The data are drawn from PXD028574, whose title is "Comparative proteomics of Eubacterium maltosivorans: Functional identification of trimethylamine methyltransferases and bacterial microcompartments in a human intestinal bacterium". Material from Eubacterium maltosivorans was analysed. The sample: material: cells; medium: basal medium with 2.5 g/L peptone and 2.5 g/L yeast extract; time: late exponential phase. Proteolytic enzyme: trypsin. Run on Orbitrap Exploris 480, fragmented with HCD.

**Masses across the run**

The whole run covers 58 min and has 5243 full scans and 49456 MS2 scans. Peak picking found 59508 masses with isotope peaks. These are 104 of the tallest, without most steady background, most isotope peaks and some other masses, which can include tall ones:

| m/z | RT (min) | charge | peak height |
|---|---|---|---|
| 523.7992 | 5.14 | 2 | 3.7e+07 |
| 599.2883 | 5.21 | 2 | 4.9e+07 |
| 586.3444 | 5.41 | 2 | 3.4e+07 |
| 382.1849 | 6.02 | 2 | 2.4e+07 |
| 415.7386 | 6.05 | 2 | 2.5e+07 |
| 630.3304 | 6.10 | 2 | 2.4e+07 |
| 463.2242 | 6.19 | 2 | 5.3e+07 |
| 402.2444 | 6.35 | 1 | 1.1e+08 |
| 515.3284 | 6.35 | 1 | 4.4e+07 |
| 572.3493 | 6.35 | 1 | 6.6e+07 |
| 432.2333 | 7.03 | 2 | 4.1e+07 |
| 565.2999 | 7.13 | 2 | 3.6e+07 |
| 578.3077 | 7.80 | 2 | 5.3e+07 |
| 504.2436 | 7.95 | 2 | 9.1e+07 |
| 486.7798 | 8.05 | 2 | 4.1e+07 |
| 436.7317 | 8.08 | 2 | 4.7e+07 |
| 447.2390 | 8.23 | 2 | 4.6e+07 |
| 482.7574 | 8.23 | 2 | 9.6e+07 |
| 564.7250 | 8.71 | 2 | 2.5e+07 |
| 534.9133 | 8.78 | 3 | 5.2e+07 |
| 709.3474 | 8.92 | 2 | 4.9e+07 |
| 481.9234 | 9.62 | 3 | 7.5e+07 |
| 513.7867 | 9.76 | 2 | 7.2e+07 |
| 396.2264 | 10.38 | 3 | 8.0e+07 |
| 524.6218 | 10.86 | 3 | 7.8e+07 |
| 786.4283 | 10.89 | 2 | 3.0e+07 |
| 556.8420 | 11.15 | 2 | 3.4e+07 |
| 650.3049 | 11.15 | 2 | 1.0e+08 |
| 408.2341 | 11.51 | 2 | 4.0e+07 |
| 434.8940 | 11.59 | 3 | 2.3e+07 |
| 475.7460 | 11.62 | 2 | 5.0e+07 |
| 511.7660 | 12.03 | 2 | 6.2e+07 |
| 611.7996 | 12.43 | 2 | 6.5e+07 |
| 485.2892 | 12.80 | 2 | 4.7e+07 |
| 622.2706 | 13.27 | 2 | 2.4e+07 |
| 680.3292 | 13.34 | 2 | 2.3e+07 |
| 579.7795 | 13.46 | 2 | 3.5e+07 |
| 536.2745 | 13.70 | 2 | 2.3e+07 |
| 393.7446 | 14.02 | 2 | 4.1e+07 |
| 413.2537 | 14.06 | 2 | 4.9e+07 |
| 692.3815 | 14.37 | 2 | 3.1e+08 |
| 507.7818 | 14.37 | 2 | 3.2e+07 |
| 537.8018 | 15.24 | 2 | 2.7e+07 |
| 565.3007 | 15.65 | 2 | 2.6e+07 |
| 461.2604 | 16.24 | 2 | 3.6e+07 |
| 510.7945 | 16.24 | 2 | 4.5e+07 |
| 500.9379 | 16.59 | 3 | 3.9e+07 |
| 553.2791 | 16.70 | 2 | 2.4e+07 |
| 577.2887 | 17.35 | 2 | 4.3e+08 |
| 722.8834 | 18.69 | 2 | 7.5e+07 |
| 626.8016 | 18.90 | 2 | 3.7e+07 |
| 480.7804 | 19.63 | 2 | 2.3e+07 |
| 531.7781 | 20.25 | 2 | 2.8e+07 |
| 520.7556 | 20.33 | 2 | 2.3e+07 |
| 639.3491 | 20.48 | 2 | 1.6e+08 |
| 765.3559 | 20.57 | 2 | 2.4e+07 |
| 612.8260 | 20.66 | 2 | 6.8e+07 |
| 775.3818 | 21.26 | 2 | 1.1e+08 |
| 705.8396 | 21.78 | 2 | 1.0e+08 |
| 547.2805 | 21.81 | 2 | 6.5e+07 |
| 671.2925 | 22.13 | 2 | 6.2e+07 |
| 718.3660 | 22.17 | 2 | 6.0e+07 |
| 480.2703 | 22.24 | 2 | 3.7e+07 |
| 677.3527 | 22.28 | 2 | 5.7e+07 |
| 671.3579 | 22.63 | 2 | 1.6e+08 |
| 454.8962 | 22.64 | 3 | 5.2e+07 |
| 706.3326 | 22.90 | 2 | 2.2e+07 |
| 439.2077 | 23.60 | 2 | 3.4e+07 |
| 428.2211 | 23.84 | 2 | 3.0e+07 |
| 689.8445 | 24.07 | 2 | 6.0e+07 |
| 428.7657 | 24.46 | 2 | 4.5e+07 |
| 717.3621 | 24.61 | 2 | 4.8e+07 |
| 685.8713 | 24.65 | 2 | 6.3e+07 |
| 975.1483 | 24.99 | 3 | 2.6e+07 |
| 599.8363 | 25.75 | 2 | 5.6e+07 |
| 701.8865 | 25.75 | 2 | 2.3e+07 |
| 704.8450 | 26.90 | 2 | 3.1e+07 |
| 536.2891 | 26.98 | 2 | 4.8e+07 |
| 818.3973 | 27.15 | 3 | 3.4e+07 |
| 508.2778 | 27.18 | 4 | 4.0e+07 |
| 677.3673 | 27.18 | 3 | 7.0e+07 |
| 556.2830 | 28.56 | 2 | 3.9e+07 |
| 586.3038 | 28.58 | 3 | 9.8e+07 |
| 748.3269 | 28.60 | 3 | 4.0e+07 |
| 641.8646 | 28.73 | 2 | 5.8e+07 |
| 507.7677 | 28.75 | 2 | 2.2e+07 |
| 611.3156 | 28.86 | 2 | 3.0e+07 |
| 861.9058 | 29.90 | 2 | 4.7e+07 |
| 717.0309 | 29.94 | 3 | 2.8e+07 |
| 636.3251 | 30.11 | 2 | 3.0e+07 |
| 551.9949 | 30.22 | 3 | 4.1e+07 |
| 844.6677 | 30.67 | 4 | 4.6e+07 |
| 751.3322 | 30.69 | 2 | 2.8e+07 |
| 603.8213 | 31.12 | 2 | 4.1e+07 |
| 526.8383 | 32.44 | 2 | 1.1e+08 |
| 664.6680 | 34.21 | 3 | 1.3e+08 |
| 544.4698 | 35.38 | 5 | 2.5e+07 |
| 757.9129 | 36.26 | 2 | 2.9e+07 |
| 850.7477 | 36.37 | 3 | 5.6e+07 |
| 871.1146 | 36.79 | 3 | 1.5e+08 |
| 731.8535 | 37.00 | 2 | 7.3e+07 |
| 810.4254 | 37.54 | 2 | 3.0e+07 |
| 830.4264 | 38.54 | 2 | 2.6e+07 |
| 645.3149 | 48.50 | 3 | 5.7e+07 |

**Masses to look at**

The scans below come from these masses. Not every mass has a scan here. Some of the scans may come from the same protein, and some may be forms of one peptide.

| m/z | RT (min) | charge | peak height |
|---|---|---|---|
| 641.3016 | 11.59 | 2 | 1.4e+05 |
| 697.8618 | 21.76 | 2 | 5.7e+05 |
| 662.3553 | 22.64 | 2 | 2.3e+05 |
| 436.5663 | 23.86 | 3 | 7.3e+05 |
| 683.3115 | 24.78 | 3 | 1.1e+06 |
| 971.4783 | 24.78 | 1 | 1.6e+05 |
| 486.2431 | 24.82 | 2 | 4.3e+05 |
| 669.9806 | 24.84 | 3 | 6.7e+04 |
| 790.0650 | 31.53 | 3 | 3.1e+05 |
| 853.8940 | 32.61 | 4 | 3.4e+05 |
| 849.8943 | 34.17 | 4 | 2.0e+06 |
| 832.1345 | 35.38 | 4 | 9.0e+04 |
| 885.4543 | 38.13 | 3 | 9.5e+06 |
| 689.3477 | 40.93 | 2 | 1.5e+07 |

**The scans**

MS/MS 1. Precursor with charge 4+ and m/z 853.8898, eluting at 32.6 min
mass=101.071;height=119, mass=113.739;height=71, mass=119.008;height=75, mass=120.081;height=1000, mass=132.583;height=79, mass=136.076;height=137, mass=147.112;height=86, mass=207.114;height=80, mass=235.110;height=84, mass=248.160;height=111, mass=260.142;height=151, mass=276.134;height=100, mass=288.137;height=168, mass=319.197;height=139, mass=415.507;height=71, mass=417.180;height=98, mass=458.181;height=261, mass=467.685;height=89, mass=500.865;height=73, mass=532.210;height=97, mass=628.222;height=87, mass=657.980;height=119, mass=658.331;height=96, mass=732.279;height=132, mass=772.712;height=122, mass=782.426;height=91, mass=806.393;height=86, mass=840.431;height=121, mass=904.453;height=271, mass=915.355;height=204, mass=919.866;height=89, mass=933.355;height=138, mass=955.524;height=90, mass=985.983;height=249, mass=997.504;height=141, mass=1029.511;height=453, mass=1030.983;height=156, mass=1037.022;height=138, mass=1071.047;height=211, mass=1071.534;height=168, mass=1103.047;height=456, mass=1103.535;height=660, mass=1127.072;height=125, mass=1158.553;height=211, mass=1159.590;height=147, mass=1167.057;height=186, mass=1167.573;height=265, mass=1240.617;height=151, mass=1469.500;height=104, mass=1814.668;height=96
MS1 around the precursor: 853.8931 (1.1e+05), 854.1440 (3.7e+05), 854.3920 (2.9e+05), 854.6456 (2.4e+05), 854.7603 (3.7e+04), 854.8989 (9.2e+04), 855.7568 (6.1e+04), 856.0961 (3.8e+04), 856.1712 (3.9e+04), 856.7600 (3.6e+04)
Possible identities:
- LC[Propionamide]EEGENSFQFSYEDDM[Oxidation]SIKDKINAIATK - weak, 40%
Assigned peaks: Imm-Q 101.071, Imm-F 120.081, Imm-Y 136.076, y1 147.112, y2 248.160, a2 260.142, int FQ 276.134, b2 288.137, y3 319.197, b3 417.180, b6 732.279, y14^2 782.426, y16^2 904.453, b8-H2O 915.355, b8 933.355, y17^2 985.983, y18-CH4SO^2 997.504, y18^2 1029.511, y19^2 1103.047, y20-NH3^2 1158.553, y20^2 1167.057, y21^2 1240.617

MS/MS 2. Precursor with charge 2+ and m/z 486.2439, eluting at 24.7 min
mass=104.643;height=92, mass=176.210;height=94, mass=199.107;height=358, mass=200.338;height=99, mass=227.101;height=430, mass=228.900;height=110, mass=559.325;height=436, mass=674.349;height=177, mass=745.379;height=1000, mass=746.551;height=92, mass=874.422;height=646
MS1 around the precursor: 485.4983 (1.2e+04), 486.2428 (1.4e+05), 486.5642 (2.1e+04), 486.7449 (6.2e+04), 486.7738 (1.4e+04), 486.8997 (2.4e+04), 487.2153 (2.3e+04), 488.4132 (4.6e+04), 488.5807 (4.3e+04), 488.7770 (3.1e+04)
Possible identities:
- PEADAEIAR - very strong, 99%
Assigned peaks: a2 199.107, b2 227.101, y6 674.349, y7 745.379, y8 874.422

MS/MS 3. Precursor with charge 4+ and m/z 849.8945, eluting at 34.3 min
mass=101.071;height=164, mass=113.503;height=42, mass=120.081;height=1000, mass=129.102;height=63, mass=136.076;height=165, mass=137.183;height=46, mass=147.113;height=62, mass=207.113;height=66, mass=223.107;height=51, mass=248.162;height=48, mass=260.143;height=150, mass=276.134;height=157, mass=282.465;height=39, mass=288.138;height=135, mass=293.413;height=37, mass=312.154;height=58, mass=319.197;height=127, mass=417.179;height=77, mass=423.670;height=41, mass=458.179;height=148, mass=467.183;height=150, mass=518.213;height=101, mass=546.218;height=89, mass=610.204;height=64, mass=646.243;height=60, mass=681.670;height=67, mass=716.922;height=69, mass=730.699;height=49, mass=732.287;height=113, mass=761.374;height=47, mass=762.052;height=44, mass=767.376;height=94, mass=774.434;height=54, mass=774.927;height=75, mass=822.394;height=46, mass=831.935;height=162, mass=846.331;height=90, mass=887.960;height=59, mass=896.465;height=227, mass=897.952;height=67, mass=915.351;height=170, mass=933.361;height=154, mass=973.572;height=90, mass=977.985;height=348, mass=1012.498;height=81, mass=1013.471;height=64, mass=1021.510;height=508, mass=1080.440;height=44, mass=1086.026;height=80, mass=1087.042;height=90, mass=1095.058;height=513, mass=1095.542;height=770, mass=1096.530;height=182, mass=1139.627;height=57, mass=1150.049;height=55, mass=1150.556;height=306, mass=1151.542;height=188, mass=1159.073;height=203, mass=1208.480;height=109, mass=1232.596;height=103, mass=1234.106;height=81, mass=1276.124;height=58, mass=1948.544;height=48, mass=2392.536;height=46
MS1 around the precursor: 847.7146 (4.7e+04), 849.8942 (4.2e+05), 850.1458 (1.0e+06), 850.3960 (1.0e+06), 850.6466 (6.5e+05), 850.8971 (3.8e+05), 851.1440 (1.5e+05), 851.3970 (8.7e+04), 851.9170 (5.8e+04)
Possible identities:
- LC[Propionamide]EEGENSFQFSYEDDMSIKDKINAIATK - moderate, 75%
Assigned peaks: Imm-Q 101.071, Imm-F 120.081, y1-H2O 129.102, Imm-Y 136.076, y1 147.113, y2 248.162, a2 260.143, int FQ 276.134, b2 288.138, y3 319.197, b3 417.179, b4 546.218, y13^2 716.922, b6 732.287, y14^2 774.434, y15^2 831.935, b7 846.331, y16-NH3^2 887.960, y16^2 896.465, b8-H2O 915.351, b8 933.361, y9 973.572, y17^2 977.985, y18-H2O^2 1012.498, y18^2 1021.510, b9 1080.440, y19-H2O^2 1086.026, y19^2 1095.058, y20-H2O^2 1150.049, y20-NH3^2 1150.556, y20^2 1159.073, b10 1208.480, y21^2 1232.596, y22^2 1276.124

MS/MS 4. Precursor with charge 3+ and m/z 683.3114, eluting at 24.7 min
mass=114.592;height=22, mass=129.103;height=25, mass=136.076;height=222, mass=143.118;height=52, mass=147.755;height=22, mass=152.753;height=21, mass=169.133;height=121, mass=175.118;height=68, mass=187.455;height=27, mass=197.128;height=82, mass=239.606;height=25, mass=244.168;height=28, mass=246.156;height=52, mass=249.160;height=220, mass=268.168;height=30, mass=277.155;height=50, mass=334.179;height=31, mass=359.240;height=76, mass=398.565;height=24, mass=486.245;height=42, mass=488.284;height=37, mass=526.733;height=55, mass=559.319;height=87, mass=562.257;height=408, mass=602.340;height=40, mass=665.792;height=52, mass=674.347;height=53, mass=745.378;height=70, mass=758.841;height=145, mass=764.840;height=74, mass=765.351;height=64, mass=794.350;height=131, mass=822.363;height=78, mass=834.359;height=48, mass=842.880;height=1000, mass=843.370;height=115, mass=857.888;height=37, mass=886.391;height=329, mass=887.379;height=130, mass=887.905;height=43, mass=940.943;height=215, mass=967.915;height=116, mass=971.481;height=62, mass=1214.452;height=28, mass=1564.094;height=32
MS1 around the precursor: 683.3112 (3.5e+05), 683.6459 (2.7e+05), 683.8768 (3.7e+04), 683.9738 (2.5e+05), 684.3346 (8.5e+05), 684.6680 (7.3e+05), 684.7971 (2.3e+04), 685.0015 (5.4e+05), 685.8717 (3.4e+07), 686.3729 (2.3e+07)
Possible identities:
- IYGADGVDYTPEADAEIAR with a sodium ion in place of a proton (+21.982 Da); the site is not settled - strong, 90%
Assigned peaks: Imm-Y 136.076, y1 175.118, y2 246.156, a2 249.160, b2 277.155, b3 334.179, y3 359.240, y9^2 486.245, y4 488.284, y5 559.319, y6 674.347, y7 745.378, y14^2 764.840, y15^2 822.363, y16^2 857.888, y17^2 886.391, y18^2 967.915, y9 971.481

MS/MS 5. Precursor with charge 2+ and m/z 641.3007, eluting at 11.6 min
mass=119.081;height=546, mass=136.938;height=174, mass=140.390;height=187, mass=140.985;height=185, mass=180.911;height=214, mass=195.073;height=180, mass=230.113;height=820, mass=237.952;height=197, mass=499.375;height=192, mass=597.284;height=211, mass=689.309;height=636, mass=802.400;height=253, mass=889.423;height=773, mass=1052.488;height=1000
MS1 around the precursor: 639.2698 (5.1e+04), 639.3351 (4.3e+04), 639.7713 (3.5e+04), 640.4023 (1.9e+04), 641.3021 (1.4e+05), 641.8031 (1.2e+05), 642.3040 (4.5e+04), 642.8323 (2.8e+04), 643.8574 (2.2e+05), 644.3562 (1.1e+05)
Possible identities:
- TQYSLT[Dehydrated]DDQTK - very weak, 15%
- TQYSLTDDQT[Dehydrated]K - very weak, 15%
- TQYSLTD[Dehydrated]DQTK - very weak, 5%
- TQYSLTDD[Dehydrated]QTK - very weak, 5%
Assigned peaks (first sequence): b2 230.113, y6 689.309, y7 802.400, y8 889.423, y9 1052.488

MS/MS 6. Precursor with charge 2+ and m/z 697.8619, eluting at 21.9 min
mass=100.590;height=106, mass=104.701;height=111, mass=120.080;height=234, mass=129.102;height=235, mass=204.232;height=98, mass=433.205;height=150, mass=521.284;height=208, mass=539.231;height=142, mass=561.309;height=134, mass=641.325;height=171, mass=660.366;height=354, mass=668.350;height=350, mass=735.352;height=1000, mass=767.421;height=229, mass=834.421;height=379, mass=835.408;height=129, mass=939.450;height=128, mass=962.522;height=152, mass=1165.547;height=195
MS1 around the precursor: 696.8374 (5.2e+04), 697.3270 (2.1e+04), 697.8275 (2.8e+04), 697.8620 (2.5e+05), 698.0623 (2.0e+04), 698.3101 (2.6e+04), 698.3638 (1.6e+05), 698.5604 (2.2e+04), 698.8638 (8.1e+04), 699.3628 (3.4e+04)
Possible identities:
- LGFDKVPVC[Propionamide]M[Oxidation]AK - weak, 40%
Assigned peaks: Imm-F 120.080, y1-H2O 129.102, b4 433.205, y4 539.231, b5 561.309, y11^2 641.325, b6 660.366, y6 735.352, y7 834.421, y8 962.522

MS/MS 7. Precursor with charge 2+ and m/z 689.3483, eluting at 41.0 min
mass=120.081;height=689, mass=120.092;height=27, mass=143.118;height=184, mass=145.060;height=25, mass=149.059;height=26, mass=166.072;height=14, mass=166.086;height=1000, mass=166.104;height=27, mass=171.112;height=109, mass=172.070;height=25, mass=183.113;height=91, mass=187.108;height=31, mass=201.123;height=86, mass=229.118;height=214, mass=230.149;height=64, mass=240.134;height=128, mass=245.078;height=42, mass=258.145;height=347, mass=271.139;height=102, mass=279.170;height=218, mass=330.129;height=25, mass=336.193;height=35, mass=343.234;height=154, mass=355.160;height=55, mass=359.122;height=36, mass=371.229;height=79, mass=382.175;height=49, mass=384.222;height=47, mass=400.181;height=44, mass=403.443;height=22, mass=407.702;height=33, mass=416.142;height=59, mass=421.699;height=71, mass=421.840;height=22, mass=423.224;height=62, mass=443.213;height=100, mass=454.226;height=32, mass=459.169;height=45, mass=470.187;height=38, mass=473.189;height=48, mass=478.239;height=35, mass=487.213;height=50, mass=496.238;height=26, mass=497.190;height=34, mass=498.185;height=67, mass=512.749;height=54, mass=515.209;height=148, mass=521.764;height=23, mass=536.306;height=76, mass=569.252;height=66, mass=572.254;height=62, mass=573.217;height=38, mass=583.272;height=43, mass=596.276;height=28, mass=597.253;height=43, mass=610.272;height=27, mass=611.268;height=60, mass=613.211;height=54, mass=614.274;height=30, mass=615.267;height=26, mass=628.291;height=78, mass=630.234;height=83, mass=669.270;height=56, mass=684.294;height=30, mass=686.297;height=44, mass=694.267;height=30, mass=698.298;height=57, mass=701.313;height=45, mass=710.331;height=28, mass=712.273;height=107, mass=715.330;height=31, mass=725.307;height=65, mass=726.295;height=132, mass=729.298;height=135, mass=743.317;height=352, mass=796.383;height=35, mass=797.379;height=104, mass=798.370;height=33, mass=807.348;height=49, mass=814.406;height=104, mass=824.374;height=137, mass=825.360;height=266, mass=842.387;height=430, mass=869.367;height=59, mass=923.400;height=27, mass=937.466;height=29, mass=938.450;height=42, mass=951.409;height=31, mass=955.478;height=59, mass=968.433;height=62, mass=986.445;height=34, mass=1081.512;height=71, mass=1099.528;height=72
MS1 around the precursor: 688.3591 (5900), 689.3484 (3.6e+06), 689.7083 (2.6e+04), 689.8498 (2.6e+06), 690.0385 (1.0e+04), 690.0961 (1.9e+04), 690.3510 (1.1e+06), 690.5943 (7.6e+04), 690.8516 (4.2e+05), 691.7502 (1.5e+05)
Possible identities:
- IDVDENGVISGLF - very strong, 99%
Assigned peaks: Imm-F 120.081, int GL-CO 143.118, int SG 145.060, y1 166.086, int GL 171.112, int NG 172.070, a2 201.123, b2 229.118, int ISG-H2O 240.134, int DE 245.078, int ISG 258.145, int NGV 271.139, y2 279.170, int DVD 330.129, y3 336.193, int DEN 359.122, int ISGL 371.229, int NGVI 384.222, int ENGV 400.181, int DENG 416.142, y4 423.224, b4 443.213, int DVDE 459.169, y5 536.306, b5 572.254, b6-NH3 669.270, b6 686.297, b7-H2O 725.307, b7-NH3 726.295, b7 743.317, b8-H2O 824.374, b8-NH3 825.360, b8 842.387, b9-H2O 937.466, b9-NH3 938.450, b9 955.478, b11-H2O 1081.512, b11 1099.528

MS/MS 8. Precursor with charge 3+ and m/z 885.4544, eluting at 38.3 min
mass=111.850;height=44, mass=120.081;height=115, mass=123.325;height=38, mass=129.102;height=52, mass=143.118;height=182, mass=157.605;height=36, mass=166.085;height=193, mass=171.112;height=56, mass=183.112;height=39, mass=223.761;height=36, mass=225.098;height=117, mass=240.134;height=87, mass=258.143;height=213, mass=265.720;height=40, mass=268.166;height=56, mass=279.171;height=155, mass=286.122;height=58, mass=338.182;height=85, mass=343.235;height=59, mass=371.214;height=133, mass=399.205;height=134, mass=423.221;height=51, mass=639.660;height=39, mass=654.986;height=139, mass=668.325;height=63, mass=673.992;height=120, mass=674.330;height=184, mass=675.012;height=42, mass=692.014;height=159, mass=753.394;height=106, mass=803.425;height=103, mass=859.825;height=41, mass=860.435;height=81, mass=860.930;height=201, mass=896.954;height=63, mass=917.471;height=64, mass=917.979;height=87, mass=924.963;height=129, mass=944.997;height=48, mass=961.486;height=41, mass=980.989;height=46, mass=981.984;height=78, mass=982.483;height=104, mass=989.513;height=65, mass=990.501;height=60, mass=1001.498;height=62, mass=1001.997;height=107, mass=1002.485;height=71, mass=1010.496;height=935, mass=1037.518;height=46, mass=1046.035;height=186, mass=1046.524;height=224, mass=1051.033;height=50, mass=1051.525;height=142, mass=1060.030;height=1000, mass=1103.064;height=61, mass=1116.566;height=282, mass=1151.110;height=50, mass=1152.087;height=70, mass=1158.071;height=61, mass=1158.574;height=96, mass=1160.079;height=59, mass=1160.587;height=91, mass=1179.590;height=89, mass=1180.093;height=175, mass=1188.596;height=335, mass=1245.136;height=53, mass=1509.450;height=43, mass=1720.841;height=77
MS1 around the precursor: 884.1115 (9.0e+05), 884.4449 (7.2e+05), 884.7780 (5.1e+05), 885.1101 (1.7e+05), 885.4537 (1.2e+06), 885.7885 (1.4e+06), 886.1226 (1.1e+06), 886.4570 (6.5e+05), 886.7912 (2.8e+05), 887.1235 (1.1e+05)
Against scan 7, the neutral mass is about 1276.66 Da heavier. Recurring here: scan 7's y1, y2 and y4.
Possible identities:
- MPGLPKEPAAERIDVDENGVISGLF - very strong, 99%
Assigned peaks: Imm-F 120.081, int GL-CO 143.118, y1 166.085, int GL 171.112, int PAA 240.134, int KE 258.143, int PGL 268.166, y2 279.171, b3 286.122, b4 399.205, y4 423.221, b7 753.394, b16^2 860.435, y9-H2O 917.471, b17^2 924.963, b18^2 981.984, b18^2 isotope 982.483, b19-H2O^2 1001.498, b19-NH3^2 1001.997, b19^2 1010.496, b20-H2O^2 1051.033, b20-NH3^2 1051.525, b20^2 1060.030, b21^2 1116.566, b22^2 1160.079, b22^2 isotope 1160.587, b23-H2O^2 1179.590, b23-NH3^2 1180.093, b23^2 1188.596, b24^2 1245.136

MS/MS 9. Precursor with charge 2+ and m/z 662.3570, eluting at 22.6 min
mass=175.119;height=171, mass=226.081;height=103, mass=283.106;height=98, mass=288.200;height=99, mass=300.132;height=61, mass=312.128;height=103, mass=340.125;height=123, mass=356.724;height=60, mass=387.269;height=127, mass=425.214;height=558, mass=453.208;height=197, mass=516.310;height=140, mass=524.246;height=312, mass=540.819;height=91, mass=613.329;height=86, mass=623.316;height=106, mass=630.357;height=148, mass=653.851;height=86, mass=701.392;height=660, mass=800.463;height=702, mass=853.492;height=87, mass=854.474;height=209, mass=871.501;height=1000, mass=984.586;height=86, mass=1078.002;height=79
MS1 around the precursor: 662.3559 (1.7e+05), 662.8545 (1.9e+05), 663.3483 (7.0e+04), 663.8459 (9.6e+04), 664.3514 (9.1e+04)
Possible identities:
- GGE[Dehydrated]GGIAVANEVIR - strong, 85%
Assigned peaks: y1 175.119, b3 226.081, b4 283.106, y2 288.200, a5 312.128, b5 340.125, y3 387.269, a6 425.214, b6 453.208, y4 516.310, b7 524.246, y11-H2O^2 540.819, y5-NH3 613.329, b8 623.316, y5 630.357, y6 701.392, y7 800.463, y8-H2O 853.492, y8-NH3 854.474, y8 871.501, y9 984.586

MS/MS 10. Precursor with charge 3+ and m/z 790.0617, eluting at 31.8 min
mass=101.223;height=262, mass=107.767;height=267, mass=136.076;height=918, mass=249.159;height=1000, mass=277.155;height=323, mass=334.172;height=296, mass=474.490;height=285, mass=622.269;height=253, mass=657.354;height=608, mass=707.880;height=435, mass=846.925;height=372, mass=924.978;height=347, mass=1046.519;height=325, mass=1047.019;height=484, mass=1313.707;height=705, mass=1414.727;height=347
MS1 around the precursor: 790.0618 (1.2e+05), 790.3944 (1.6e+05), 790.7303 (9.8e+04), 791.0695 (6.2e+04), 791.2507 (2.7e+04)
Compared with scan 4, this peptide measures about 320.25 Da heavier. Shared peaks include that scan's b2 and b3. Shifted by that mass, divided by the ion's charge: that scan's y14^2 to 924.978 (y17^2 here), y17^2 to 1046.519 (y20^2 here).
Possible identities:
- IYGADGVDYTPEADAEIARLTK - strong, 90%
Assigned peaks: Imm-Y 136.076, a2 249.159, b2 277.155, b3 334.172, y12^2 657.354, y13^2 707.880, y15^2 846.925, y17^2 924.978, y20^2 1046.519, y20^2 isotope 1047.019, y12 1313.707, y13 1414.727

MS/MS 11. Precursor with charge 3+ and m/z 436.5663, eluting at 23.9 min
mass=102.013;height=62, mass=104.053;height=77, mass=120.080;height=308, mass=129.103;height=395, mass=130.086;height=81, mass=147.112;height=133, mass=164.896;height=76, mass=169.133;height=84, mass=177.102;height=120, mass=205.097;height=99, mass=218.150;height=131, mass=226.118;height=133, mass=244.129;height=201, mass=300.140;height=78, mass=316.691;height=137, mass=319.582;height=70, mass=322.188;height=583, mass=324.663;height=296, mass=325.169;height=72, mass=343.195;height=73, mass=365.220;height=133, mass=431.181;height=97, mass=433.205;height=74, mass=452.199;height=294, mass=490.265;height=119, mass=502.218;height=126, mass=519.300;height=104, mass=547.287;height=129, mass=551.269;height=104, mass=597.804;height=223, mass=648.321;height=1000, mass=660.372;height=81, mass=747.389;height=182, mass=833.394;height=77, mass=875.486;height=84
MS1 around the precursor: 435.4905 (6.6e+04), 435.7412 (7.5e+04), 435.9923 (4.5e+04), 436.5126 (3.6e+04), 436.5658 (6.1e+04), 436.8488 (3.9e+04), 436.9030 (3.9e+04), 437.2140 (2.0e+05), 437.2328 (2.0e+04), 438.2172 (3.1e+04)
Possible identities:
- LGFDKVPVCMAK - very strong, 99%
Assigned peaks: Imm-M 104.053, Imm-F 120.080, y1-H2O 129.103, y1-NH3 130.086, y1 147.112, int GF-CO 177.102, int GF 205.097, y2 218.150, int DK 244.129, int PVC 300.140, y6^2 324.663, int DKV 343.195, int PVCM 431.181, b4 433.205, y4 452.199, int FDKV 490.265, int PVCMA 502.218, y5 551.269, y11^2 597.804, y6 648.321, b6 660.372, y7 747.389, y8 875.486

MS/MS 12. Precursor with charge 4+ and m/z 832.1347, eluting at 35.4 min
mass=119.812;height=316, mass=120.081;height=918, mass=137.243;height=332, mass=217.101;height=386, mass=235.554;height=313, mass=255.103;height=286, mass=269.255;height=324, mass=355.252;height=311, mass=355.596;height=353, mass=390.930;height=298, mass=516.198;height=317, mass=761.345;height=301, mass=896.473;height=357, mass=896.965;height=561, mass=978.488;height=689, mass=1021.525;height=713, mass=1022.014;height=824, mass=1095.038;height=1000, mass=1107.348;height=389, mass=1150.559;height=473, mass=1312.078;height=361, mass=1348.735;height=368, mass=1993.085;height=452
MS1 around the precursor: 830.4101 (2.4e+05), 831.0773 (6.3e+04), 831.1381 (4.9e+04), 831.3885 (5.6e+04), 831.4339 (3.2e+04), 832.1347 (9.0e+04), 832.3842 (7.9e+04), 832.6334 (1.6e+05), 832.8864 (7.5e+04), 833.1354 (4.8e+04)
Possible identities:
- LCEEGENSFQFSYEDDMSIKDKINAIATK - weak, 60%
Assigned peaks: Imm-F 120.081, b2 217.101, y16^2 896.473, y18^2 1021.525, y19^2 1095.038, y20-NH3^2 1150.559

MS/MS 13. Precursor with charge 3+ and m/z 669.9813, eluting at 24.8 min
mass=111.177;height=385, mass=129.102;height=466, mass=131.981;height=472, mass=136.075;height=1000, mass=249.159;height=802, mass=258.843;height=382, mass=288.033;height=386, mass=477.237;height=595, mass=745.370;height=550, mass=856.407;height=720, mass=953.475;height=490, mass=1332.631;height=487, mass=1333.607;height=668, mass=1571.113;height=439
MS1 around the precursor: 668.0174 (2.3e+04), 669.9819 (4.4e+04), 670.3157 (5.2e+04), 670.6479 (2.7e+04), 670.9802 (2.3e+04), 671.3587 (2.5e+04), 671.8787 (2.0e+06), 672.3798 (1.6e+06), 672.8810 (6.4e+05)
Possible identities:
- IYGADGVDYTPE[Dehydrated]ADAEIAR - very weak, 35%
Assigned peaks: Imm-Y 136.075, a2 249.159, y9^2 477.237, y7 745.370, y8 856.407, y9 953.475, y12 1332.631

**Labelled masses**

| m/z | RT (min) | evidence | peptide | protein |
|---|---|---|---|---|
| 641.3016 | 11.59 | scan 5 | TQYSLT[Dehydrated]DDQTK (only a guess) | fhs, if the peptide is right |
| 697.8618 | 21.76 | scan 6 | LGFDKVPVC[Propionamide]M[Oxidation]AK (only a guess) | fhs, if the peptide is right |
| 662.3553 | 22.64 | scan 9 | GGE[Dehydrated]GGIAVANEVIR | fhs |
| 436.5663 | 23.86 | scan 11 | LGFDKVPVCMAK | fhs |
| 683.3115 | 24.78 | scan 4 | IYGADGVDYTPEADAEIAR with a sodium ion in place of a proton (+21.982 Da) (unlocalised) | fhs |
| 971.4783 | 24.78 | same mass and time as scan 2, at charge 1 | PEADAEIAR | fhs |
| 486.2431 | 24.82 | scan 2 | PEADAEIAR | fhs |
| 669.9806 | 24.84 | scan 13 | IYGADGVDYTPE[Dehydrated]ADAEIAR (only a guess) | fhs, if the peptide is right |
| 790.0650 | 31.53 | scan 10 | IYGADGVDYTPEADAEIARLTK | fhs |
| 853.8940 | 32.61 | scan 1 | LC[Propionamide]EEGENSFQFSYEDDM[Oxidation]SIKDKINAIATK (only a guess) | fhs, if the peptide is right |
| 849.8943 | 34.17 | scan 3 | LC[Propionamide]EEGENSFQFSYEDDMSIKDKINAIATK (uncertain) | fhs, if the peptide is right |
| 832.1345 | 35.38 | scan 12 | LCEEGENSFQFSYEDDMSIKDKINAIATK (uncertain) | fhs, if the peptide is right |
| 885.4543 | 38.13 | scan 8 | MPGLPKEPAAERIDVDENGVISGLF | fhs |
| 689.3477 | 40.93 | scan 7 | IDVDENGVISGLF | fhs |

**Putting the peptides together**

- Scans 2, 4, 7, 8, 9, 10 and 11: 7 peptides of Formate--tetrahydrofolate ligase (fhs, A0A4P9C900). These scans cover residues 415-428, 458-491 and 535-559 of its 559 residues. Scans 1, 3, 5, 6, 12 and 13 may belong here too.